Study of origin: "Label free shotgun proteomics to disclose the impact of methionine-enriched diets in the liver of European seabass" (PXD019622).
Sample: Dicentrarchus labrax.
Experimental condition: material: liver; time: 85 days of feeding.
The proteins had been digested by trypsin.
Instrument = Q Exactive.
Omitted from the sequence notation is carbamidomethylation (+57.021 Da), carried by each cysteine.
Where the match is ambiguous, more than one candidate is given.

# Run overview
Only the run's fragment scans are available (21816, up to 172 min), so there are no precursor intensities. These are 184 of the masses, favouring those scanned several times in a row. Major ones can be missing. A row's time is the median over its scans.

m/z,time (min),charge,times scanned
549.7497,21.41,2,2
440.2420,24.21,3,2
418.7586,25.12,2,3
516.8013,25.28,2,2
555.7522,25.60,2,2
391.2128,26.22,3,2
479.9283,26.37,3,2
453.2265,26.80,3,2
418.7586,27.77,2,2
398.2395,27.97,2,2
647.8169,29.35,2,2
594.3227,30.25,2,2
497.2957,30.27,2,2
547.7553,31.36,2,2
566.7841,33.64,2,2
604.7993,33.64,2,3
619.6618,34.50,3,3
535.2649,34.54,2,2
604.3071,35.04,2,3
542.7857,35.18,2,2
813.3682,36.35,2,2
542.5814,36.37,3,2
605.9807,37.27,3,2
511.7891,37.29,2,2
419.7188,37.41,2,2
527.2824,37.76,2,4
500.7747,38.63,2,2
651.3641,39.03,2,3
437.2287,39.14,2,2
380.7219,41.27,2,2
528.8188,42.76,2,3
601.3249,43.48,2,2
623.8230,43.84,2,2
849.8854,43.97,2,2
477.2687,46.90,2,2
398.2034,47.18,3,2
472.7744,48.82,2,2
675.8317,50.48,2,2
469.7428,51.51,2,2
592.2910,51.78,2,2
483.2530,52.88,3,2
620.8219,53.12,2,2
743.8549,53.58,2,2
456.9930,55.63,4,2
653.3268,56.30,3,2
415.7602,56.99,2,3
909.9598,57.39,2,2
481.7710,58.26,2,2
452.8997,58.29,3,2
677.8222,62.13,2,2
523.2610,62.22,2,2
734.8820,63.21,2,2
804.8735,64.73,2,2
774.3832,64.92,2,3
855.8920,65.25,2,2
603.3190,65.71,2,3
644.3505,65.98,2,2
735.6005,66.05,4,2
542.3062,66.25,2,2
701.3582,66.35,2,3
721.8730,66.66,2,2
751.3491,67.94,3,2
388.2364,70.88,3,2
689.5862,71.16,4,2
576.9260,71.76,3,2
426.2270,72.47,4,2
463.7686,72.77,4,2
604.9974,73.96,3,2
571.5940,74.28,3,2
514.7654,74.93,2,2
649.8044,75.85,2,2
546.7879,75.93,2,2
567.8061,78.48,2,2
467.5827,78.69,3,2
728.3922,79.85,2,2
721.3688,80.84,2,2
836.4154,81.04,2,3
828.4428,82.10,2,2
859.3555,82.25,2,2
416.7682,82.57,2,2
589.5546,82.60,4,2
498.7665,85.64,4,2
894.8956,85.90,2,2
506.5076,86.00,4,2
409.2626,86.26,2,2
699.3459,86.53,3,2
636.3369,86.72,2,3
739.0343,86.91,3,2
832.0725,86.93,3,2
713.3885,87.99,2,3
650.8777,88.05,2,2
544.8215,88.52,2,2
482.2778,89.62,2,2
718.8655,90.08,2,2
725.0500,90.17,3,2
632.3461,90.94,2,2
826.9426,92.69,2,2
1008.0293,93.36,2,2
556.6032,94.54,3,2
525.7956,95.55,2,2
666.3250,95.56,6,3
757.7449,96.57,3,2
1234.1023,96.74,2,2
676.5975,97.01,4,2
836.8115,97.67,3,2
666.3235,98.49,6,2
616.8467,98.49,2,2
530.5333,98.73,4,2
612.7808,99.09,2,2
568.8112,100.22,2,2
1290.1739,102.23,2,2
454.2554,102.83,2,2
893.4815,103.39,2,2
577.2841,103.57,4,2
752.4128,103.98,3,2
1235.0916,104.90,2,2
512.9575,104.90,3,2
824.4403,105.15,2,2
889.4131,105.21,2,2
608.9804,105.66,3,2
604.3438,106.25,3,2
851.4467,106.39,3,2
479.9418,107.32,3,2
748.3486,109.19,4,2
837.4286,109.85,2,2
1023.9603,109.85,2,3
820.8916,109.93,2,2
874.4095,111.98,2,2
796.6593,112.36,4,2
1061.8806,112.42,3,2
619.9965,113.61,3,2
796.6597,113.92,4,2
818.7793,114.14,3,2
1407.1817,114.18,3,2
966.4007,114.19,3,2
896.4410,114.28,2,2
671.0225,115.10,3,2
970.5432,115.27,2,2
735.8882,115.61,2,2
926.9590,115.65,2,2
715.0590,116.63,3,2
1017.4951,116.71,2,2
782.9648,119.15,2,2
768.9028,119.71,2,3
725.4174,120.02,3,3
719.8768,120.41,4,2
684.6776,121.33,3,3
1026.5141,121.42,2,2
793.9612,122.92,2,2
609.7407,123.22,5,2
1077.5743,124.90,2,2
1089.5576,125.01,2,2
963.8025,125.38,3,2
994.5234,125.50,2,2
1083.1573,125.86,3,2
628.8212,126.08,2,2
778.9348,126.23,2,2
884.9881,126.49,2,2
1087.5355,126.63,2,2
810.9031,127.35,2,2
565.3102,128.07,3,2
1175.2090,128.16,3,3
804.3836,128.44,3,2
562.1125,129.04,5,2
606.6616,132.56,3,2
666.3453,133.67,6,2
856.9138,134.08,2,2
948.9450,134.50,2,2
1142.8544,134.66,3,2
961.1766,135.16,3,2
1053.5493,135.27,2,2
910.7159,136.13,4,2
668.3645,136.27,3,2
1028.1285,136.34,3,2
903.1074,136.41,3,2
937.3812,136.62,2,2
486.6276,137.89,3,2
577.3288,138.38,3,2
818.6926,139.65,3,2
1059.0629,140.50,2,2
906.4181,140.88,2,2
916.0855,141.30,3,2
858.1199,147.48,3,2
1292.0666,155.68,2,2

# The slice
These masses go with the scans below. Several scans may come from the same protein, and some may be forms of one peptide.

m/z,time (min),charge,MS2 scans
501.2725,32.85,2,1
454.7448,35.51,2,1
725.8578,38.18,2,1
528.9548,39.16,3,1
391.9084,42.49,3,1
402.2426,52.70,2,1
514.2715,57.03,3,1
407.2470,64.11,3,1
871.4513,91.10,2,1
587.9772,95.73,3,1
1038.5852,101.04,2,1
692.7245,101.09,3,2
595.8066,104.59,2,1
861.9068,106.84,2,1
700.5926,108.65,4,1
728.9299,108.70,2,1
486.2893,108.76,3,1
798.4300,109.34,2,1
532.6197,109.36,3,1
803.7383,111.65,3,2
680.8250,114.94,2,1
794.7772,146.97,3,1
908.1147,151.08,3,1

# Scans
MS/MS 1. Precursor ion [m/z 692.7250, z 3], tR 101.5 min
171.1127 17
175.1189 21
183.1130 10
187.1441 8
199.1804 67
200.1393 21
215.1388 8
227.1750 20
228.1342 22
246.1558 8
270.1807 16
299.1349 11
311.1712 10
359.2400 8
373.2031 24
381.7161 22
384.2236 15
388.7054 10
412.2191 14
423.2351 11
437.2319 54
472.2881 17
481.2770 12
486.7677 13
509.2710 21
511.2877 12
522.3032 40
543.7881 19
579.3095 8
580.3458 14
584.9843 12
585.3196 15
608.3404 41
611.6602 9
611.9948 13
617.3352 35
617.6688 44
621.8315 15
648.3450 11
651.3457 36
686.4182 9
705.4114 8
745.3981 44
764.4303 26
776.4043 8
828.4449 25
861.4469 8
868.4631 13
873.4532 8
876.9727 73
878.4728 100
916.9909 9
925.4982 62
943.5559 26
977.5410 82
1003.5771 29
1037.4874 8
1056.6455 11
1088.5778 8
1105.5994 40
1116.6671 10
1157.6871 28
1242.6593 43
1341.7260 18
Labelled peaks:
* 171.1127 = int GI
* 175.1189 = y1
* 199.1804 = a2
* 200.1393 = int QV-CO
* 227.1750 = b2
* 228.1342 = int QV
* 246.1558 = y2
* 270.1807 = int GIV
* 299.1349 = int PGSG
* 359.2400 = y3
* 412.2191 = int PGSGI
* 509.2710 = int PPGSGI
* 511.2877 = int PGSGIV
* 522.3032 = y4
* 584.9843 = y16^3+
* 585.3196 = y16^3+ 13C
* 617.3352 = y17^3+
* 617.6688 = y17^3+ 13C
* 621.8315 = y10^2+
* 651.3457 = y5
* 764.4303 = y6
* 828.4449 = y15^2+
* 861.4469 = y7-NH3
* 868.4631 = y16-NH3^2+
* 876.9727 = y16^2+
* 878.4728 = y7
* 916.9909 = y17-NH3^2+
* 925.4982 = y17^2+
* 977.5410 = y8
* 1088.5778 = y9-NH3
* 1105.5994 = y9
* 1242.6593 = y10
* 1341.7260 = y11
Proposed peptide: IIPPGSGIVHQVNLEYLAR
Chance of being right: 0.99
From: Cytoplasmic aconitate hydratase (A0A8C4E7S4)

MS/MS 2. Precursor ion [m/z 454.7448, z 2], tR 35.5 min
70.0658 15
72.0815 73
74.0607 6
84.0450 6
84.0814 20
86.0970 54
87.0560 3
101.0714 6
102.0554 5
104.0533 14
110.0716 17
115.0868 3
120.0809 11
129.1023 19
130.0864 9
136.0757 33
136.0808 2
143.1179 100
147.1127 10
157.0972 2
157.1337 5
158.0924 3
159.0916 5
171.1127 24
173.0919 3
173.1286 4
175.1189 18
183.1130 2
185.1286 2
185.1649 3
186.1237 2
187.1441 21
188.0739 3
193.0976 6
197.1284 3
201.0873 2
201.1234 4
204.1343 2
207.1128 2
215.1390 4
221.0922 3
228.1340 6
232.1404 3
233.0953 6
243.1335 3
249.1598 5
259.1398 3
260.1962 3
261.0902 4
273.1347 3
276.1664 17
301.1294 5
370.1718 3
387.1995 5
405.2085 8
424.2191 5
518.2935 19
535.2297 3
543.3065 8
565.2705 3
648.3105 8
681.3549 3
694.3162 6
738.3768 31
Labelled peaks:
* 72.0815 = imm(V)
* 74.0607 = imm(T)
* 84.0450 = imm(E-H2O)
* 86.0970 = imm(L/I)
* 102.0554 = imm(E)
* 129.1023 = int VG-CO
* 136.0757 = imm(Y)
* 143.1179 = a2
* 157.0972 = int VG
* 158.0924 = y1-NH3
* 171.1127 = b2
* 175.1189 = y1
* 193.0976 = int GY-CO
* 215.1390 = int LE-CO
* 221.0922 = int GY
* 228.1340 = b3
* 243.1335 = int LE
* 259.1398 = y2-NH3
* 276.1664 = y2
* 387.1995 = y3-H2O
* 405.2085 = y3
* 518.2935 = y4
* 681.3549 = y5
* 738.3768 = y6
Proposed peptide: AVGYLETR
Chance of being right: 0.99
From: Complement C3 (LOC127354389, A0A8C4HN87)

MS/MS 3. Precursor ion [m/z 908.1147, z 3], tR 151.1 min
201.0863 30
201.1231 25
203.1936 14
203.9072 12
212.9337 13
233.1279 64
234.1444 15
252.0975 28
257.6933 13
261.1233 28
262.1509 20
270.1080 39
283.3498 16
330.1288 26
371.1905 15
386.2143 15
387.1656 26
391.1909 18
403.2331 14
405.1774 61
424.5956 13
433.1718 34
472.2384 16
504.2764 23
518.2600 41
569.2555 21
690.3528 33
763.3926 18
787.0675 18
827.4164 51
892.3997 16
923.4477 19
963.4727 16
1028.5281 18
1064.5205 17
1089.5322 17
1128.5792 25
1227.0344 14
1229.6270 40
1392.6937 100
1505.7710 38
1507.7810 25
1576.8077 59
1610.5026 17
Labelled peaks:
* 201.0863 = int AE
* 201.1231 = int TV
* 233.1279 = int PY-CO
* 252.0975 = b3-H2O
* 261.1233 = int PY
* 262.1509 = y2
* 270.1080 = b3
* 330.1288 = int AEE
* 371.1905 = int EAVA
* 391.1909 = y3
* 405.1774 = a4
* 433.1718 = b4
* 504.2764 = y4
* 690.3528 = y5
* 827.4164 = y6
* 1128.5792 = y9
* 1229.6270 = y10
* 1392.6937 = y11
* 1505.7710 = y12
* 1576.8077 = y13
Proposed peptide: DGPYITAEEAVAIYTTTVHWLESR
Chance of being right: 0.99
From: Pre-mRNA-processing-splicing factor 8 (prpf8, A0A8C4GJJ1)

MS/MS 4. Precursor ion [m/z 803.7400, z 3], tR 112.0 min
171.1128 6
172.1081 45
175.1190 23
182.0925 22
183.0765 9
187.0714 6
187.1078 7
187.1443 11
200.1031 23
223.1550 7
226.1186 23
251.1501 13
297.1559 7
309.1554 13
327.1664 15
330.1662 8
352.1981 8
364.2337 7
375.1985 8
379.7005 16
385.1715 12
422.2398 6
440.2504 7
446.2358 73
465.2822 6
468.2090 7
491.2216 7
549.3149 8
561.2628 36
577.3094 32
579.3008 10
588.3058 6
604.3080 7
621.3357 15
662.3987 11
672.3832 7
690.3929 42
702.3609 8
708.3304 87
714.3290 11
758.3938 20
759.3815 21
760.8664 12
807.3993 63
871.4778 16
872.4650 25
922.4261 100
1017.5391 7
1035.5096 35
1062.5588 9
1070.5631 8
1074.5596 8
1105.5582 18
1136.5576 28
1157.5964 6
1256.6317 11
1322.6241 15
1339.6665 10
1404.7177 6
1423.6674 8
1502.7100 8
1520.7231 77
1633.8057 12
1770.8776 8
Labelled peaks:
* 172.1081 = a2
* 175.1190 = y1
* 182.0925 = b2-H2O
* 183.0765 = b2-NH3
* 187.0714 = int GE
* 200.1031 = b2
* 223.1550 = int IH-CO
* 226.1186 = int PQ
* 251.1501 = int IH
* 297.1559 = b3
* 309.1554 = int PQT-H2O
* 327.1664 = int PQT
* 330.1662 = int TLD
* 352.1981 = int TIH
* 364.2337 = int IHL
* 375.1985 = y3
* 379.7005 = b7-H2O^2+
* 385.1715 = int PTGE
* 440.2504 = int PQTI
* 446.2358 = y4
* 465.2822 = int TIHL
* 561.2628 = y5
* 577.3094 = int PQTIH
* 621.3357 = b6-H2O
* 690.3929 = int PQTIHL
* 708.3304 = y6
* 758.3938 = b7-H2O
* 759.3815 = b7-NH3
* 760.8664 = y14^2+
* 807.3993 = y7
* 871.4778 = b8-H2O
* 872.4650 = b8-NH3
* 922.4261 = y8
* 1035.5096 = y9
* 1070.5631 = b10-NH3
* 1105.5582 = y20^2+
* 1136.5576 = y10
* 1256.6317 = b12-NH3
* 1322.6241 = y12
* 1423.6674 = y13
* 1502.7100 = y14-H2O
* 1520.7231 = y14
* 1633.8057 = y15
* 1770.8776 = y16
Proposed peptide: QAPQTIHLPTGETLDVFDAAER
Chance of being right: 0.99
From: Cytoplasmic aconitate hydratase (A0A8C4E7S4)

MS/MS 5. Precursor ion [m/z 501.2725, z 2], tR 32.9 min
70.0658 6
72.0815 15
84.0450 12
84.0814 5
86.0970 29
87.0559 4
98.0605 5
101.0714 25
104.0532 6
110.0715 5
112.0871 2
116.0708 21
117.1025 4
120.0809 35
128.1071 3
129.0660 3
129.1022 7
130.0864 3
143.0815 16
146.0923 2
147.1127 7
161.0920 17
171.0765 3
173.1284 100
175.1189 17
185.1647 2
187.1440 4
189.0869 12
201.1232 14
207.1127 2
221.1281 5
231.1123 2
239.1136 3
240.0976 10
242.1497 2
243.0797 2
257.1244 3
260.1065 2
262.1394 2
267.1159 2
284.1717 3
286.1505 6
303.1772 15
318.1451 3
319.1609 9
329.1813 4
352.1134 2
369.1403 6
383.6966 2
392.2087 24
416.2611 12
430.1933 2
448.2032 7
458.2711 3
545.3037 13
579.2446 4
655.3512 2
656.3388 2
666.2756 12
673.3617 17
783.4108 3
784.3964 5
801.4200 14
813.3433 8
Labelled peaks:
* 84.0450 = imm(E-H2O)
* 86.0970 = imm(L/I)
* 101.0714 = imm(Q)
* 112.0871 = imm(R-NH3)
* 173.1284 = a2
* 175.1189 = y1
* 201.1232 = b2
* 242.1497 = int IQ
* 257.1244 = int QQ
* 286.1505 = y2-NH3
* 303.1772 = y2
* 329.1813 = b3
* 392.2087 = y6-H2O^2+
* 416.2611 = y3
* 545.3037 = y4
* 655.3512 = y5-H2O
* 656.3388 = y5-NH3
* 673.3617 = y5
* 783.4108 = y6-H2O
* 784.3964 = y6-NH3
* 801.4200 = y6
Proposed peptide: SIQQELQR
Chance of being right: 0.99
From: Acyl-coenzyme A oxidase (acox1, A0A8C4HYT9)
Probably co-isolated: STFSMEGDK, 2+, precursor 501.22. Ions: y1 147.1127, b2 189.0869, y2 262.1394, y3 319.1609, y4 448.2032, y5 579.2446, y6 666.2756, y7 813.3433

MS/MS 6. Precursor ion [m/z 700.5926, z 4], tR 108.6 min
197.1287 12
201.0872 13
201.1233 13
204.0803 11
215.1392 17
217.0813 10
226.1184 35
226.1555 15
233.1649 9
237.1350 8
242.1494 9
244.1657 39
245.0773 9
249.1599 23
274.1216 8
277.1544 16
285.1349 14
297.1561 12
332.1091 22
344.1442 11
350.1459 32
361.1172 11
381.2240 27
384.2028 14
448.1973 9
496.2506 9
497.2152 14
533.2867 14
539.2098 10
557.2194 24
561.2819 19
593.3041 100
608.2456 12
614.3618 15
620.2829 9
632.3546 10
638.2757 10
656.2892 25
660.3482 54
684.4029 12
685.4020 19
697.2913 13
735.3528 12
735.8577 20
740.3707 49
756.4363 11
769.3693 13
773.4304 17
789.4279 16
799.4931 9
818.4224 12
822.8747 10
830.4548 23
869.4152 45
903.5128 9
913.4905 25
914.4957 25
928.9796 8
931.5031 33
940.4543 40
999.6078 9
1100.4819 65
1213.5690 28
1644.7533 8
Labelled peaks:
* 201.0872 = int AE
* 217.0813 = int SE
* 226.1184 = int PQ
* 226.1555 = y2-H2O
* 237.1350 = int HV
* 244.1657 = y2
* 245.0773 = int ED
* 249.1599 = a2
* 274.1216 = int LC
* 277.1544 = b2
* 285.1349 = int FH
* 297.1561 = y5^2+
* 332.1091 = int SED
* 344.1442 = int EDV
* 350.1459 = int PDH
* 361.1172 = int CAE
* 381.2240 = y3
* 384.2028 = int FHV
* 448.1973 = int YFH
* 496.2506 = y4
* 497.2152 = int FPDH
* 533.2867 = a4
* 557.2194 = int PQSED
* 561.2819 = b4
* 593.3041 = y5
* 632.3546 = a5
* 656.2892 = int PQSEDV
* 660.3482 = b5
* 735.3528 = b13-H2O^2+
* 735.8577 = b13-H2O^2+ 13C
* 740.3707 = y6
* 773.4304 = b6
* 830.4548 = b7
* 869.4152 = y7
* 903.5128 = a8
* 913.4905 = b8-H2O
* 914.4957 = b8-H2O 13C
* 931.5031 = b8
* 940.4543 = y8
* 1100.4819 = y9
* 1213.5690 = y10
Proposed peptide: LYFHVLGTPQSEDVLCAEFPDHPK
Chance of being right: 0.99
From: Prolyl endopeptidase (prep, A0A8C4HGG4)

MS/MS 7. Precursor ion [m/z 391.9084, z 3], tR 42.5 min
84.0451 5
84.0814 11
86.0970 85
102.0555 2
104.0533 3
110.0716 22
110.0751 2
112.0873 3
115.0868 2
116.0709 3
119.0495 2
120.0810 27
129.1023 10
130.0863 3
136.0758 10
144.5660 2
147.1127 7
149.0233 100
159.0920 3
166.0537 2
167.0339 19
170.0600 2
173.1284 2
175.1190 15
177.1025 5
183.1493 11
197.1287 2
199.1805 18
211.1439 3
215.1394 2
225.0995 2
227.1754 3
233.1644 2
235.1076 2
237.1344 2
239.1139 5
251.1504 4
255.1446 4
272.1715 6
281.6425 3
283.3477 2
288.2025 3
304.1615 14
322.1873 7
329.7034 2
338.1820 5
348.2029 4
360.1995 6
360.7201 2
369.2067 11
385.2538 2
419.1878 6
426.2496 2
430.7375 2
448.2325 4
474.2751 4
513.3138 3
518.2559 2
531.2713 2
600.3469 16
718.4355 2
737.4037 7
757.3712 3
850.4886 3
Labelled peaks:
* 84.0451 = imm(Q-NH3)
* 86.0970 = imm(L/I)
* 110.0716 = imm(H)
* 112.0873 = imm(R-NH3)
* 175.1190 = y1
* 199.1805 = a2
* 227.1754 = b2
* 255.1446 = y2-NH3
* 272.1715 = y2
* 338.1820 = int LHS
* 348.2029 = int PLH
* 360.1995 = y6-H2O^2+
* 369.2067 = y6^2+
* 385.2538 = y3
* 474.2751 = y8^2+
* 513.3138 = y4
* 600.3469 = y5
* 737.4037 = y6
* 850.4886 = y7
Proposed peptide: ILPLHSQIPR
Chance of being right: 0.99
From: RNA helicase (A0A8C4HMU0)

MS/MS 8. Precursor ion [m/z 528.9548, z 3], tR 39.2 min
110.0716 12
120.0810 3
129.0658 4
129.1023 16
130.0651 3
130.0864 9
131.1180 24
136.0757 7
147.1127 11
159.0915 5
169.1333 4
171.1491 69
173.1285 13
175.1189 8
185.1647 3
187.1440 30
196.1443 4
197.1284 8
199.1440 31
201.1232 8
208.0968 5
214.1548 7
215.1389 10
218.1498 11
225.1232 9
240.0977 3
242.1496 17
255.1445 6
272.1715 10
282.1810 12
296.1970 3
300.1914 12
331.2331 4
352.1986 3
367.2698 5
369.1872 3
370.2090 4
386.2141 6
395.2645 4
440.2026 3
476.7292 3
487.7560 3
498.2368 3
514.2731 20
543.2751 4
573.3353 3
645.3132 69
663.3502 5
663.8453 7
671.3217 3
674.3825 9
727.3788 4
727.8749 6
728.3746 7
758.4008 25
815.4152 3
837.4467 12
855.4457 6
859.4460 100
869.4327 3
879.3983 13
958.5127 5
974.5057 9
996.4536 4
Labelled peaks:
* 110.0716 = imm(H)
* 129.1023 = y1-H2O
* 130.0864 = y1-NH3
* 136.0757 = imm(Y)
* 147.1127 = y1
* 201.1232 = y2-NH3
* 214.1548 = a2
* 218.1498 = y2
* 225.1232 = b2-NH3
* 242.1496 = b2
* 331.2331 = y3
* 352.1986 = b3-H2O
* 370.2090 = b3
* 487.7560 = y8^2+
* 543.2751 = y9-NH3^2+
* 573.3353 = y5
* 663.3502 = y11-H2O^2+
* 663.8453 = y11-NH3^2+
* 674.3825 = y6
* 727.3788 = y12-H2O^2+
* 727.8749 = y12-NH3^2+
* 728.3746 = y12-NH3^2+ 13C
* 837.4467 = y7
* 974.5057 = y8
Proposed peptide: LQQIQHYTNQLAK
Chance of being right: 0.99
From: Syntaxin-12 (LOC127372022, A0A8P4KF72)
Probably co-isolated: VVTIMQNPR, 2+, precursor 529.29. Ions: y1 175.1189, b2 199.1440, y2 272.1715, b3 300.1914, y3 386.2141, y4 514.2731, y5 645.3132, y6 758.4008, y7 859.4460, y8 958.5127

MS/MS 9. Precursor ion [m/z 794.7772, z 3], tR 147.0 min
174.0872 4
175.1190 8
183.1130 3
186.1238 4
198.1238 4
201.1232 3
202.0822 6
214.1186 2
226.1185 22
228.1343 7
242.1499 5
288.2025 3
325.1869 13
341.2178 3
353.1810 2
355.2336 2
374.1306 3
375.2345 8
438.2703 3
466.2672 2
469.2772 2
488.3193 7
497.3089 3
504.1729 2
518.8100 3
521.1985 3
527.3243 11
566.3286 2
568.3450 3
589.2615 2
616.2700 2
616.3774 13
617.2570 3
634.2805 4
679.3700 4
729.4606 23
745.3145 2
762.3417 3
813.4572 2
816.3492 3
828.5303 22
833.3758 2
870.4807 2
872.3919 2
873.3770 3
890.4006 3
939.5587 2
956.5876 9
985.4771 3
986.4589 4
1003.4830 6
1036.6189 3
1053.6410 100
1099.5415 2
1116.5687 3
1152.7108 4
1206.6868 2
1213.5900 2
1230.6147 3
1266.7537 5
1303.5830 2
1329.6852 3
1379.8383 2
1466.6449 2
Labelled peaks:
* 174.0872 = a2
* 175.1190 = y1
* 183.1130 = int IS-H2O
* 186.1238 = int NV-CO
* 198.1238 = int PQ-CO
* 201.1232 = int IS
* 202.0822 = b2
* 214.1186 = int NV
* 226.1185 = int PQ
* 228.1343 = int LN
* 242.1499 = int LQ
* 288.2025 = y2
* 325.1869 = int VPQ
* 341.2178 = int LLN
* 355.2336 = int LQI
* 374.1306 = b4
* 375.2345 = y3
* 438.2703 = int PQVL
* 469.2772 = int QVLQ
* 488.3193 = y4
* 504.1729 = b5-NH3
* 518.8100 = y9-NH3^2+
* 521.1985 = b5
* 527.3243 = y9^2+
* 566.3286 = int PQVLQ
* 568.3450 = y10-NH3^2+
* 616.2700 = b6-H2O
* 616.3774 = y5
* 617.2570 = b6-NH3
* 634.2805 = b6
* 729.4606 = y6
* 745.3145 = b7-NH3
* 762.3417 = b7
* 816.3492 = b8-NH3
* 828.5303 = y7
* 833.3758 = b8
* 872.3919 = b9-H2O
* 873.3770 = b9-NH3
* 890.4006 = b9
* 939.5587 = y8-NH3
* 956.5876 = y8
* 985.4771 = b10-H2O
* 986.4589 = b10-NH3
* 1003.4830 = b10
* 1036.6189 = y9-NH3
* 1053.6410 = y9
* 1099.5415 = b11-NH3
* 1116.5687 = b11
* 1152.7108 = y10
* 1213.5900 = b12-NH3
* 1230.6147 = b12
* 1266.7537 = y11
* 1329.6852 = b13
* 1379.8383 = y12
Proposed peptide: NSGDFLQAGLLNVPQVLQISIR
Chance of being right: 0.99
From: Acyl-coenzyme A oxidase (acox1, A0A8C4HYT9)

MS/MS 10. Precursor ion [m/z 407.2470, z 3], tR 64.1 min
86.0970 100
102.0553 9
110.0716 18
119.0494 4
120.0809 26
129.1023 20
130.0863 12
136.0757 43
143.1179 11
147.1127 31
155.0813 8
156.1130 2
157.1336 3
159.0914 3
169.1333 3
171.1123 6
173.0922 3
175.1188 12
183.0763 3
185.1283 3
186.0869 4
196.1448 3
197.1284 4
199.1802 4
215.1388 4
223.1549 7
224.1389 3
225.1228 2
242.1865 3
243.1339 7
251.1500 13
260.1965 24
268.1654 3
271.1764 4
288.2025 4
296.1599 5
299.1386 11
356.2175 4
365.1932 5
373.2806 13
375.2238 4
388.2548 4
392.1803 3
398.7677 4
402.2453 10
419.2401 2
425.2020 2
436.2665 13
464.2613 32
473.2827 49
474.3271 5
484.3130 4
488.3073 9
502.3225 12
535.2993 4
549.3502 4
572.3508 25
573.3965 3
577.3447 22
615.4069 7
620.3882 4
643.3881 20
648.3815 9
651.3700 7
Labelled peaks:
* 86.0970 = imm(L/I)
* 110.0716 = imm(H)
* 143.1179 = int LG-CO
* 157.1336 = int LA-CO
* 171.1123 = int LG
* 175.1188 = y1
* 185.1283 = int LA
* 186.0869 = int AN
* 223.1549 = a2
* 251.1500 = b2
* 271.1764 = y2-NH3
* 288.2025 = y2
* 365.1932 = b4
* 402.2453 = y3
* 436.2665 = a5
* 464.2613 = b5
* 473.2827 = y4
* 549.3502 = a6
* 572.3508 = y5
* 577.3447 = b6
* 620.3882 = a7
* 643.3881 = y6
* 648.3815 = b7
Proposed peptide: HLGGVLAVANIR
Chance of being right: 0.99
From: Prolyl endopeptidase (prep, A0A8C4HGG4)

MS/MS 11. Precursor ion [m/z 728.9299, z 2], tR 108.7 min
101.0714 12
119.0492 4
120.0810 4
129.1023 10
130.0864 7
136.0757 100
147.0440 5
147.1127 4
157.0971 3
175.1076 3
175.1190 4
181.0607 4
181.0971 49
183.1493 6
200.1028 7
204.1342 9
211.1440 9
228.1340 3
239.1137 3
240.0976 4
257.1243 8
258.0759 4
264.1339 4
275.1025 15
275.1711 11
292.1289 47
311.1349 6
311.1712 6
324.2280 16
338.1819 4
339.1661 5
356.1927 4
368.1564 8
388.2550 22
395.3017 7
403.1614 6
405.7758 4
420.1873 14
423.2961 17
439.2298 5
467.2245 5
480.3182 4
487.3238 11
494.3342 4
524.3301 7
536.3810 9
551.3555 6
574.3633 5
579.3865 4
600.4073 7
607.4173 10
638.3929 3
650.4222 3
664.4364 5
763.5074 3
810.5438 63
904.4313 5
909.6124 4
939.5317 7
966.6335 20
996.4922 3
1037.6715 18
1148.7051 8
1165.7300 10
Labelled peaks:
* 101.0714 = imm(Q)
* 129.1023 = y1-H2O
* 130.0864 = y1-NH3
* 136.0757 = imm(Y)
* 147.1127 = y1
* 157.0971 = int GV
* 183.1493 = int PL-CO
* 200.1028 = int QA
* 204.1342 = y2
* 211.1440 = int PL
* 228.1340 = int AGV
* 257.1243 = int QQ
* 264.1339 = a2
* 275.1025 = b2-NH3
* 275.1711 = y3
* 292.1289 = b2
* 324.2280 = int PLL
* 356.1927 = int QAGV
* 388.2550 = y4
* 403.1614 = b3-NH3
* 405.7758 = y8^2+
* 420.1873 = b3
* 423.2961 = int VPLL
* 487.3238 = y5
* 536.3810 = int PLLVL
* 600.4073 = y6
* 607.4173 = int PLLVLA
* 810.5438 = y8
* 909.6124 = y9
* 966.6335 = y10
* 1037.6715 = y11
* 1148.7051 = y12-NH3
* 1165.7300 = y12
Proposed peptide: YQQAGVPLLVLAGK
Chance of being right: 0.99
From: Cytoplasmic aconitate hydratase (A0A8C4E7S4)

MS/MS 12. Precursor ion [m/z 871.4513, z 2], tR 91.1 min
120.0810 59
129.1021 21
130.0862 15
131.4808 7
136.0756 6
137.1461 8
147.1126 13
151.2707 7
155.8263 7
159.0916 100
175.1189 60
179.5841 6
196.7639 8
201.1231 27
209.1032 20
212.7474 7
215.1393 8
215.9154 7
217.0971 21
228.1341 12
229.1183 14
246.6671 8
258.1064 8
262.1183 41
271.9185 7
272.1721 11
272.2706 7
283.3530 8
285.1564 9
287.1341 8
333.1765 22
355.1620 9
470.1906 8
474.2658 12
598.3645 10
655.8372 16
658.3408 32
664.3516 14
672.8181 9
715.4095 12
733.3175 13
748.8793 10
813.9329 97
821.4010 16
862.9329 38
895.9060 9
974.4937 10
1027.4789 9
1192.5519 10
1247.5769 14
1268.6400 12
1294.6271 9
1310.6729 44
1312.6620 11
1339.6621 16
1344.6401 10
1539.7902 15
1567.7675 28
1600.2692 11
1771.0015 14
Labelled peaks:
* 159.0916 = imm(W)
* 175.1189 = y1
* 201.1231 = a2
* 229.1183 = b2
* 287.1341 = y2-NH3
* 474.2658 = y4
* 655.8372 = y11-NH3^2+
* 664.3516 = y11^2+
* 715.4095 = y6
* 748.8793 = y12-NH3^2+
* 813.9329 = y13^2+
* 862.9329 = prec-NH3^2+
* 1027.4789 = b8
* 1310.6729 = y11-NH3
* 1339.6621 = b11
* 1567.7675 = b13
Proposed peptide: DIWPTREEIQAVER
Chance of being right: 0.98
From: Cytoplasmic aconitate hydratase (A0A8C4E7S4)

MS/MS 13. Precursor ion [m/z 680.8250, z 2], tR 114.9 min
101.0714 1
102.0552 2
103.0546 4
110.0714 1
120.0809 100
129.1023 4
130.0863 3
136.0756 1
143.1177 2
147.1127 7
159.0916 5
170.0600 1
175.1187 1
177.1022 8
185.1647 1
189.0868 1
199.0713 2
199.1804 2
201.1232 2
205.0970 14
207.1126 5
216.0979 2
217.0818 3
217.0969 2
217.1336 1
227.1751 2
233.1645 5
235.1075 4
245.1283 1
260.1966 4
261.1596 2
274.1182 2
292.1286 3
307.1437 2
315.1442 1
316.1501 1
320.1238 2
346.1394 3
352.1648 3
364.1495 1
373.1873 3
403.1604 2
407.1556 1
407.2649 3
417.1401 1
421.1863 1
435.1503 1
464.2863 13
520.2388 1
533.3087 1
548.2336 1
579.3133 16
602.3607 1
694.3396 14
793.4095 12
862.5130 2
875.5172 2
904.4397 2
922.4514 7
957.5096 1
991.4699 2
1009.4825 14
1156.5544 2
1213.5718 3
Labelled peaks:
* 102.0552 = imm(E)
* 120.0809 = imm(F)
* 129.1023 = y1-H2O
* 130.0863 = y1-NH3
* 147.1127 = y1
* 177.1022 = a2
* 189.0868 = int SE-CO
* 199.0713 = int SE-H2O
* 205.0970 = b2
* 207.1126 = int FS-CO
* 217.0818 = int SE
* 217.0969 = int FS-H2O
* 233.1645 = int FL-CO
* 235.1075 = int FS
* 260.1966 = y2
* 261.1596 = int FL
* 274.1182 = int GFS-H2O
* 292.1286 = int GFS
* 316.1501 = int SEV
* 320.1238 = int N(deam)GF
* 346.1394 = int FSE-H2O
* 352.1648 = b3
* 364.1495 = int FSE
* 407.2649 = y3
* 421.1863 = b4-H2O
* 435.1503 = int DN(deam)GF
* 464.2863 = y4
* 579.3133 = y5
* 694.3396 = y6
* 793.4095 = y7
* 904.4397 = y8-H2O
* 922.4514 = y8
* 991.4699 = y9-H2O
* 1009.4825 = y9
* 1156.5544 = y10
* 1213.5718 = y11
Proposed peptide: FGFSEVDN(deam)GFLK
Chance of being right: 0.99
From: Acyl-coenzyme A oxidase (acox1, A0A8C4HYT9)

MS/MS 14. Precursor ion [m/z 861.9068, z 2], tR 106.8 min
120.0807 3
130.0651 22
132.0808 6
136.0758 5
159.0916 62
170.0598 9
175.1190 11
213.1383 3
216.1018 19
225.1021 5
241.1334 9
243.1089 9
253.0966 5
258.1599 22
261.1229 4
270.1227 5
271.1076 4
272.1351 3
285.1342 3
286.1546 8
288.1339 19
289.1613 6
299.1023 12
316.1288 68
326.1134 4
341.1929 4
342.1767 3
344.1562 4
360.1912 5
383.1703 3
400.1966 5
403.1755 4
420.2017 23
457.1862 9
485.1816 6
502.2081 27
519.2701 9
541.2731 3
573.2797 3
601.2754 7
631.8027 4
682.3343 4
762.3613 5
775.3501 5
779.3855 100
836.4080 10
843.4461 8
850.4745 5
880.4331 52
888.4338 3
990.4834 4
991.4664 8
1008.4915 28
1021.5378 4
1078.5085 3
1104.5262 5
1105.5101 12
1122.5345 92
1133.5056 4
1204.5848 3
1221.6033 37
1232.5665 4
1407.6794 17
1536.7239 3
Labelled peaks:
* 136.0758 = imm(Y)
* 159.0916 = imm(W)
* 175.1190 = y1
* 243.1089 = int NQ
* 258.1599 = int WV-CO
* 261.1229 = int PY
* 272.1351 = y2-NH3
* 286.1546 = int WV
* 288.1339 = a2
* 289.1613 = y2
* 316.1288 = b2
* 342.1767 = int VNQ
* 344.1562 = int NQT
* 360.1912 = int PYV
* 400.1966 = int WVN
* 403.1755 = y3-NH3
* 420.2017 = y3
* 502.2081 = b3
* 519.2701 = y4
* 573.2797 = a4
* 601.2754 = b4
* 682.3343 = y5
* 762.3613 = y6-NH3
* 779.3855 = y6
* 880.4331 = y7
* 990.4834 = y8-H2O
* 991.4664 = y8-NH3
* 1008.4915 = y8
* 1104.5262 = y9-H2O
* 1105.5101 = y9-NH3
* 1122.5345 = y9
* 1204.5848 = y10-NH3
* 1221.6033 = y10
* 1407.6794 = y11
* 1536.7239 = y12
Proposed peptide: WEWVNQTPYVMNR
Chance of being right: 0.99
From: C-type lectin domain-containing protein (LOC127359033, A0A8P4KMY6)

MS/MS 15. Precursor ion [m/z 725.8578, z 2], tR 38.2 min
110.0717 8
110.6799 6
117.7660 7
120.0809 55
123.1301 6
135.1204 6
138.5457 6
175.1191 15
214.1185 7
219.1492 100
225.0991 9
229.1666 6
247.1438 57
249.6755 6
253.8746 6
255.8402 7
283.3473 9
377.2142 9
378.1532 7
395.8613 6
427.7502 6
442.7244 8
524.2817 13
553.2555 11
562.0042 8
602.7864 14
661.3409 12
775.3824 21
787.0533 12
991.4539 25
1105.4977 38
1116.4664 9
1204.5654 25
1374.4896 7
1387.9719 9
Labelled peaks:
* 110.0717 = imm(H)
* 120.0809 = imm(F)
* 175.1191 = y1
* 214.1185 = int VN
* 219.1492 = a2
* 247.1438 = b2
* 377.2142 = y3
* 524.2817 = y4
* 553.2555 = y9^2+
* 602.7864 = y10^2+
* 661.3409 = y5
* 775.3824 = y6
* 991.4539 = y8
* 1105.4977 = y9
* 1204.5654 = y10
Proposed peptide: FVVNSENHFTTR
Chance of being right: 0.99
From: Complement C3 (LOC127354389, A0A8C4HN87)

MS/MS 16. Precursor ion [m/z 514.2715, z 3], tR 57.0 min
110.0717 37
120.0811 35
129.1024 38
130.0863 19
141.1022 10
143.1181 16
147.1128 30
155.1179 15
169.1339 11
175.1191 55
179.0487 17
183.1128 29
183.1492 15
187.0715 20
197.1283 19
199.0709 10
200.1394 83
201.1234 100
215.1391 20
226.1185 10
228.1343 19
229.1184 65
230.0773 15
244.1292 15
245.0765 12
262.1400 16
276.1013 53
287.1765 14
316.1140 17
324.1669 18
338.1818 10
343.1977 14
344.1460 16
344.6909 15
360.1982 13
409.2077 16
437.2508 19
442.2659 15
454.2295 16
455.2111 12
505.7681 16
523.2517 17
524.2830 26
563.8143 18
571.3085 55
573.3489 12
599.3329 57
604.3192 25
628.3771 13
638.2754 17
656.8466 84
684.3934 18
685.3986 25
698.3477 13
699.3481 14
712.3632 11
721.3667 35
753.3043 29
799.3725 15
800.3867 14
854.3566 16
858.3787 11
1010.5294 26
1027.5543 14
Labelled peaks:
* 175.1191 = y1
* 201.1234 = a2
* 229.1184 = b2
* 287.1765 = y4^2+
* 316.1140 = int EDA
* 344.1460 = b3
* 344.6909 = y5^2+
* 409.2077 = y6^2+
* 455.2111 = int PLED
* 505.7681 = y8-NH3^2+
* 563.8143 = y9^2+
* 573.3489 = y4
* 599.3329 = y10^2+
* 656.8466 = y11^2+
* 712.3632 = y12-H2O^2+
* 721.3667 = y12^2+
* 800.3867 = y6-NH3
* 1010.5294 = y8-NH3
* 1027.5543 = y8
Proposed peptide: VEDAVPLEDRLER
Chance of being right: 0.99
From: Prolyl endopeptidase (prep, A0A8C4HGG4)
Probably co-isolated: KDVVELTDDNFDK, 3+, precursor 513.25. Ions: y1 147.1128, b2 244.1292, y2 262.1400, b3 343.1977, b4 442.2659, y4 523.2517, b5 571.3085, y5 638.2754, b6 684.3934, y6 753.3043, y7 854.3566

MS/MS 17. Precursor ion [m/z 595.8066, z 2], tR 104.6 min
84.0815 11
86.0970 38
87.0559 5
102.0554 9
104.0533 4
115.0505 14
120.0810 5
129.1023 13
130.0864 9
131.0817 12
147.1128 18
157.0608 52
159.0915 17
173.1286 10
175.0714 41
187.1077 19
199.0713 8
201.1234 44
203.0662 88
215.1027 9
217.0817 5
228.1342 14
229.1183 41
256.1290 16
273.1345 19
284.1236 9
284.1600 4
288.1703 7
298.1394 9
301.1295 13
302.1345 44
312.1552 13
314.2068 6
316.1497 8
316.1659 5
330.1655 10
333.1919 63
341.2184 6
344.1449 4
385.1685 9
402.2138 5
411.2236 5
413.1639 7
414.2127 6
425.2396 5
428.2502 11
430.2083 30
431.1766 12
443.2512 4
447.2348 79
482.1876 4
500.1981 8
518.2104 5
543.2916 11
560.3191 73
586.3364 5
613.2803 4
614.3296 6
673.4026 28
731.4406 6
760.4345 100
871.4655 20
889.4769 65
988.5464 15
Labelled peaks:
* 84.0815 = imm(K-NH3)
* 86.0970 = imm(L/I)
* 87.0559 = imm(N)
* 102.0554 = imm(E)
* 129.1023 = y1-H2O
* 130.0864 = y1-NH3
* 147.1128 = y1
* 159.0915 = imm(W)
* 173.1286 = int SI-CO
* 175.0714 = a2
* 187.1077 = int DV-CO
* 199.0713 = int ES-H2O
* 201.1234 = int SI
* 203.0662 = b2
* 215.1027 = int DV
* 217.0817 = int ES
* 228.1342 = int LN
* 229.1183 = int VE
* 273.1345 = int NW-CO
* 284.1236 = b3-H2O
* 298.1394 = int VES-H2O
* 301.1295 = int NW
* 302.1345 = b3
* 312.1552 = int ESI-H2O
* 314.2068 = int SIL
* 316.1497 = int VES
* 316.1659 = y2-NH3
* 330.1655 = int ESI
* 333.1919 = y2
* 341.2184 = int ILN
* 344.1449 = int DVE
* 413.1639 = b4-H2O
* 414.2127 = int LNW
* 428.2502 = int SILN
* 430.2083 = y3-NH3
* 431.1766 = b4
* 443.2512 = int ESIL
* 447.2348 = y3
* 500.1981 = b5-H2O
* 518.2104 = b5
* 543.2916 = y4-NH3
* 560.3191 = y4
* 613.2803 = b6-H2O
* 673.4026 = y5
* 760.4345 = y6
* 871.4655 = y7-H2O
* 889.4769 = y7
* 988.5464 = y8
Proposed peptide: SDVESILNWK
Chance of being right: 0.99
From: Cytoplasmic aconitate hydratase (A0A8C4E7S4)

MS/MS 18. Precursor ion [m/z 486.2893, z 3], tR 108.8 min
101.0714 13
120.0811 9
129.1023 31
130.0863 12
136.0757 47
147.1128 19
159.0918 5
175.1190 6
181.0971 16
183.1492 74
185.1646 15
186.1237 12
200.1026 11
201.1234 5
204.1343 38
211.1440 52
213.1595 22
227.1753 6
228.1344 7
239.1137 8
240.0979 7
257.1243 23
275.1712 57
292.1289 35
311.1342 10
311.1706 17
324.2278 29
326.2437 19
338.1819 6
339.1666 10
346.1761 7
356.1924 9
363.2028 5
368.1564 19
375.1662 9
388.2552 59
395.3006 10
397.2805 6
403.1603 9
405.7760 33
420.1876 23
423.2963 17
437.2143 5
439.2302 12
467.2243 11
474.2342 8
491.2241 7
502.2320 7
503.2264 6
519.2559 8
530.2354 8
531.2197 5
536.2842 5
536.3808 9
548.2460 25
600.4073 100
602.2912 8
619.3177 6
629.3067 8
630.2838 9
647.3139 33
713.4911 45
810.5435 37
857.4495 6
Same neutral mass as scan 11, at another charge and at about the same time. Shared peaks include that scan's b3, y1, y2, y3, y4, y6, y8 and y8^2+.
Labelled peaks:
* 101.0714 = imm(Q)
* 129.1023 = y1-H2O
* 130.0863 = y1-NH3
* 136.0757 = imm(Y)
* 147.1128 = y1
* 183.1492 = int PL-CO
* 185.1646 = int LV-CO
* 186.1237 = y2-H2O
* 200.1026 = int QA
* 204.1343 = y2
* 211.1440 = int PL
* 213.1595 = int LV
* 227.1753 = int LL
* 228.1344 = int AGV
* 257.1243 = int QQ
* 275.1712 = y3
* 292.1289 = b2
* 324.2278 = int PLL
* 326.2437 = int LLV
* 356.1924 = int QAGV
* 388.2552 = y4
* 397.2805 = int LVLA
* 403.1603 = b3-NH3
* 405.7760 = y8^2+
* 420.1876 = b3
* 423.2963 = int VPLL
* 491.2241 = b4
* 530.2354 = b5-H2O
* 531.2197 = b5-NH3
* 536.3808 = int PLLVL
* 548.2460 = b5
* 600.4073 = y6
* 619.3177 = a6
* 629.3067 = b6-H2O
* 630.2838 = b6-NH3
* 647.3139 = b6
* 713.4911 = y7
* 810.5435 = y8
* 857.4495 = b8
Proposed peptide: YQQAGVPLLVLAGK
Chance of being right: 0.99
From: Cytoplasmic aconitate hydratase (A0A8C4E7S4)

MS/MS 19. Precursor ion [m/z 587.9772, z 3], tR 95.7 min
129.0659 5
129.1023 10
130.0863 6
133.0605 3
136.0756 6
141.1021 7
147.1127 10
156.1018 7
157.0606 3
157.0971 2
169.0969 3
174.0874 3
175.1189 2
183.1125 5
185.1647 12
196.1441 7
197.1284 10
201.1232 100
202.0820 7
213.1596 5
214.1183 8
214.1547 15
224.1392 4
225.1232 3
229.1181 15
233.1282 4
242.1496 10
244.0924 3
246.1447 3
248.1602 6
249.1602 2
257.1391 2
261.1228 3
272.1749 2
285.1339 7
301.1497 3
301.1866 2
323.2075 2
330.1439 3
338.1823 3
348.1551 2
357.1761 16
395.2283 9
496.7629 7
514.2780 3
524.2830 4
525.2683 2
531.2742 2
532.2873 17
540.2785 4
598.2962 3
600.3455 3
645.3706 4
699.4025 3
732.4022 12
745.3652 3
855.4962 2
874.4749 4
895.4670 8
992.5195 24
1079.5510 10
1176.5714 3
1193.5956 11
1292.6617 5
Labelled peaks:
* 129.1023 = y1-H2O
* 130.0863 = y1-NH3
* 136.0756 = imm(Y)
* 147.1127 = y1
* 174.0874 = int NS-CO
* 185.1647 = int IV-CO
* 201.1232 = a2
* 202.0820 = int NS
* 213.1596 = int IV
* 214.1183 = int VN
* 214.1547 = int IQ-CO
* 229.1181 = b2
* 233.1282 = int PY-CO
* 242.1496 = int IQ
* 248.1602 = y2
* 257.1391 = int HF-CO
* 261.1228 = int PY
* 285.1339 = int HF
* 301.1497 = int VNS
* 330.1439 = int SPY-H2O
* 338.1823 = int SIH
* 348.1551 = int SPY
* 357.1761 = b3
* 395.2283 = y3
* 496.7629 = y8^2+
* 514.2780 = y4-H2O
* 531.2742 = y9-H2O^2+
* 532.2873 = y4
* 540.2785 = y9^2+
* 598.2962 = int PYSIH
* 645.3706 = y5
* 732.4022 = y6
* 745.3652 = int PYSIHF
* 895.4670 = y7
* 992.5195 = y8
* 1079.5510 = y9
* 1176.5714 = y10-NH3
* 1193.5956 = y10
* 1292.6617 = y11
Proposed peptide: DIQIVNSPYSIHFTK
Chance of being right: 0.99
From: Complement C3 (LOC127354389, A0A8C4HN87)

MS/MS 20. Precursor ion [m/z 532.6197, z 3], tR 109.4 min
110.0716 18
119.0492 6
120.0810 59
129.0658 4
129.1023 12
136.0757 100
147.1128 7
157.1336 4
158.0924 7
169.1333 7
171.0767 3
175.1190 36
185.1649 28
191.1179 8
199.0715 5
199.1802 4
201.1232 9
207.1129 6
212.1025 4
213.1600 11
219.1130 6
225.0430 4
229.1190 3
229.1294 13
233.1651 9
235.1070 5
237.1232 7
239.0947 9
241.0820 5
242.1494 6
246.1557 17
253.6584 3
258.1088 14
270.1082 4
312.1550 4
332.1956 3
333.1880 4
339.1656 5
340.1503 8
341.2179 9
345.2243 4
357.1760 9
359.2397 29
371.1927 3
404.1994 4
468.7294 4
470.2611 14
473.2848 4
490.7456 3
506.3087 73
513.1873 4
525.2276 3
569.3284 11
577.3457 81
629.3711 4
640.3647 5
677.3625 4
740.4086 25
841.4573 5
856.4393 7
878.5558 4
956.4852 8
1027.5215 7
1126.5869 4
Labelled peaks:
* 120.0810 = imm(F)
* 136.0757 = imm(Y)
* 158.0924 = y1-NH3
* 175.1190 = y1
* 185.1649 = a2
* 191.1179 = int AF-CO
* 201.1232 = int EV-CO
* 207.1129 = int YA-CO
* 213.1600 = b2
* 219.1130 = int AF
* 229.1190 = int EV
* 229.1294 = y2-NH3
* 235.1070 = int YA
* 242.1494 = int IQ
* 246.1557 = y2
* 253.6584 = y4^2+
* 258.1088 = int QE
* 332.1956 = int AFI
* 339.1656 = int QEV-H2O
* 341.2179 = b3
* 357.1760 = int QEV
* 359.2397 = y3
* 371.1927 = int IQE
* 470.2611 = b4
* 506.3087 = y4
* 569.3284 = b5
* 577.3457 = y5
* 640.3647 = b6
* 740.4086 = y6
* 841.4573 = y7
* 856.4393 = b8
* 956.4852 = y8
* 1027.5215 = y9
* 1126.5869 = y10
Proposed peptide: VIQEVADTYAFIAR
Chance of being right: 0.99
From: Prolyl endopeptidase (prep, A0A8C4HGG4)

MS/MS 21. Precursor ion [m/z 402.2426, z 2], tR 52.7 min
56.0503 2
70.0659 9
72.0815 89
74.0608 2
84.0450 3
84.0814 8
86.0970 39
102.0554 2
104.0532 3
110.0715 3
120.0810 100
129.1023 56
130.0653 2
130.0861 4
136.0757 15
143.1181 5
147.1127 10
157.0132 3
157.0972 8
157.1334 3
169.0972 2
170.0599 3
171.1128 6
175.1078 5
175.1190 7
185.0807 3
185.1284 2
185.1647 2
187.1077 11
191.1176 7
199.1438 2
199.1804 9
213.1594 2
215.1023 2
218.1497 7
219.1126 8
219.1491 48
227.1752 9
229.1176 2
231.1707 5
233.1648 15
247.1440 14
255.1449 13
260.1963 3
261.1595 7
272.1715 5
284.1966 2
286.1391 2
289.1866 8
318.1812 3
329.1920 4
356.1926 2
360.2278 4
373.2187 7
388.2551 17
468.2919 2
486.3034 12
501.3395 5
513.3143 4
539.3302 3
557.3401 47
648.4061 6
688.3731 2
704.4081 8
Labelled peaks:
* 70.0659 = imm(P)
* 72.0815 = imm(V)
* 74.0608 = imm(T)
* 86.0970 = imm(L/I)
* 120.0810 = imm(F)
* 157.1334 = int AL-CO
* 175.1190 = y1
* 185.1284 = int AL
* 191.1176 = int FA-CO
* 219.1126 = int FA
* 219.1491 = a2
* 247.1440 = b2
* 255.1449 = y2-NH3
* 272.1715 = y2
* 318.1812 = b3
* 356.1926 = y3-NH3
* 373.2187 = y3
* 468.2919 = y4-H2O
* 486.3034 = y4
* 539.3302 = y5-H2O
* 557.3401 = y5
* 704.4081 = y6
Proposed peptide: VFALTPR
Chance of being right: 0.99
From: Complement C3 (LOC127354389, A0A8C4HN87)

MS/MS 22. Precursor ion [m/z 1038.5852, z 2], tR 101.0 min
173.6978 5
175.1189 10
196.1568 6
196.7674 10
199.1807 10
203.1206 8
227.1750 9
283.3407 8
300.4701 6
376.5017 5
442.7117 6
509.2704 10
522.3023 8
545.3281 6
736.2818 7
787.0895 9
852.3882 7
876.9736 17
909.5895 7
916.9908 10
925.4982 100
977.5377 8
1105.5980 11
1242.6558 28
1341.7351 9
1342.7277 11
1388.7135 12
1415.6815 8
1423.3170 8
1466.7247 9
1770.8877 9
The same neutral mass as scan 1, in a different charge state and at about the same time. Recurring here: scan 1's y1, y4, y8, y9, y10, y11, y16^2+ and y17^2+.
Labelled peaks:
* 175.1189 = y1
* 199.1807 = a2
* 227.1750 = b2
* 509.2704 = int PPGSGI
* 522.3023 = y4
* 876.9736 = y16^2+
* 916.9908 = y17-NH3^2+
* 925.4982 = y17^2+
* 977.5377 = y8
* 1105.5980 = y9
* 1242.6558 = y10
* 1341.7351 = y11
* 1342.7277 = y11 13C
Proposed peptide: IIPPGSGIVHQVNLEYLAR
Chance of being right: 0.90
From: Cytoplasmic aconitate hydratase (A0A8C4E7S4)

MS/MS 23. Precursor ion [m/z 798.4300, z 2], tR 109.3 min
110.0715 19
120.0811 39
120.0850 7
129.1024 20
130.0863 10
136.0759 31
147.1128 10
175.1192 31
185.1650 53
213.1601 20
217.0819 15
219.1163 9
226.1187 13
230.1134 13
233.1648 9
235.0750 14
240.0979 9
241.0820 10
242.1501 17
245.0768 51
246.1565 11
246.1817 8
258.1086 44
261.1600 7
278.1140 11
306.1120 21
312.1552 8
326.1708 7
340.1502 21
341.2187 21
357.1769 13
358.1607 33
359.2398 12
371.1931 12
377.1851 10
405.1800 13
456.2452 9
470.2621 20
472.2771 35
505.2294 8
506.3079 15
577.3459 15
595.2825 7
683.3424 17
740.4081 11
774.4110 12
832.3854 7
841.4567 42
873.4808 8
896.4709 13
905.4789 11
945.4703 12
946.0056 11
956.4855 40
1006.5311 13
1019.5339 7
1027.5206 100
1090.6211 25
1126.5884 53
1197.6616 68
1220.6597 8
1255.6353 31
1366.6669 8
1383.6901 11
The same neutral mass as scan 20, at another charge and at about the same time. The peaks in common include scan 20's y3, y4, y5, y6, y7, y8, y9 and y10.
Labelled peaks:
* 120.0811 = imm(F)
* 136.0759 = imm(Y)
* 175.1192 = y1
* 185.1650 = a2
* 213.1601 = b2
* 217.0819 = int DT
* 230.1134 = int QE-CO
* 233.1648 = int FI-CO
* 240.0979 = int QE-H2O
* 242.1501 = int IQ
* 246.1565 = y2
* 258.1086 = int QE
* 261.1600 = int FI
* 341.2187 = b3
* 357.1769 = int QEV
* 359.2398 = y3
* 371.1931 = int IQE
* 470.2621 = b4
* 506.3079 = y4
* 577.3459 = y5
* 683.3424 = y12-H2O^2+
* 740.4081 = y6
* 841.4567 = y7
* 956.4855 = y8
* 1027.5206 = y9
* 1126.5884 = y10
* 1255.6353 = y11
* 1366.6669 = y12-NH3
* 1383.6901 = y12
Proposed peptide: VIQEVADTYAFIAR
Chance of being right: 0.90
From: Prolyl endopeptidase (prep, A0A8C4HGG4)
Probably co-isolated: GGYMEIINMDPEVK, 2+, precursor 798.38. Ions: y1 147.1128, y2 246.1817, b3 278.1140, y4 472.2771, y7 832.3854, y8 945.4703

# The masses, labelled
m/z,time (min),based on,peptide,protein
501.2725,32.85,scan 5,SIQQELQR,acox1
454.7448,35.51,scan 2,AVGYLETR,Complement C3 (A0A8C4HN87)
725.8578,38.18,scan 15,FVVNSENHFTTR,Complement C3 (A0A8C4HN87)
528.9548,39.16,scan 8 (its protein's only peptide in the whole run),LQQIQHYTNQLAK,Syntaxin-12 (A0A8P4KF72) (rests on one peptide)
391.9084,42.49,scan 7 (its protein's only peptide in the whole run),ILPLHSQIPR,RNA helicase (A0A8C4HMU0) (rests on one peptide)
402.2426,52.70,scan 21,VFALTPR,Complement C3 (A0A8C4HN87)
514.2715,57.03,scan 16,VEDAVPLEDRLER,prep
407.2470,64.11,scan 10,HLGGVLAVANIR,prep
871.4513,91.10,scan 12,DIWPTREEIQAVER,Cytoplasmic aconitate hydratase (A0A8C4E7S4)
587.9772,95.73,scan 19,DIQIVNSPYSIHFTK,Complement C3 (A0A8C4HN87)
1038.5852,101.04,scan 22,IIPPGSGIVHQVNLEYLAR,Cytoplasmic aconitate hydratase (A0A8C4E7S4)
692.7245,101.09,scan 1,IIPPGSGIVHQVNLEYLAR,Cytoplasmic aconitate hydratase (A0A8C4E7S4)
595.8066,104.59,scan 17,SDVESILNWK,Cytoplasmic aconitate hydratase (A0A8C4E7S4)
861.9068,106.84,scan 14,WEWVNQTPYVMNR,C-type lectin domain-containing protein (A0A8P4KMY6)
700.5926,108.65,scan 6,LYFHVLGTPQSEDVLCAEFPDHPK,prep
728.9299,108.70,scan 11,YQQAGVPLLVLAGK,Cytoplasmic aconitate hydratase (A0A8C4E7S4)
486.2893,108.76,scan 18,YQQAGVPLLVLAGK,Cytoplasmic aconitate hydratase (A0A8C4E7S4)
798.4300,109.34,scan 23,VIQEVADTYAFIAR,prep
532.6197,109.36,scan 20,VIQEVADTYAFIAR,prep
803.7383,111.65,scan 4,QAPQTIHLPTGETLDVFDAAER,Cytoplasmic aconitate hydratase (A0A8C4E7S4)
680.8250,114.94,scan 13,FGFSEVDN(deam)GFLK,acox1
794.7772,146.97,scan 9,NSGDFLQAGLLNVPQVLQISIR,acox1
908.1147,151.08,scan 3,DGPYITAEEAVAIYTTTVHWLESR,prpf8

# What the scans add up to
- Scans 1, 4, 11, 12, 17, 18 and 22: 5 peptides of Cytoplasmic aconitate hydratase (A0A8C4E7S4). These scans cover residues 62-71, 186-204, 604-617 and 753-788 of its 906 residues.
- Scans 2, 15, 19 and 21: 4 peptides of Complement C3 (LOC127354389, A0A8C4HN87). These scans cover residues 150-156, 346-360, 1152-1159 and 1286-1297 of its 1641 residues.
- Scans 5, 9 and 13: 3 peptides of Acyl-coenzyme A oxidase (acox1, A0A8C4HYT9). These scans cover residues 232-243, 503-510 and 572-593 of its 663 residues.
- Scans 6, 10, 16, 20 and 23: 4 peptides of Prolyl endopeptidase (prep, A0A8C4HGG4). These scans cover residues 192-204, 244-267, 528-539 and 723-736 of its 744 residues.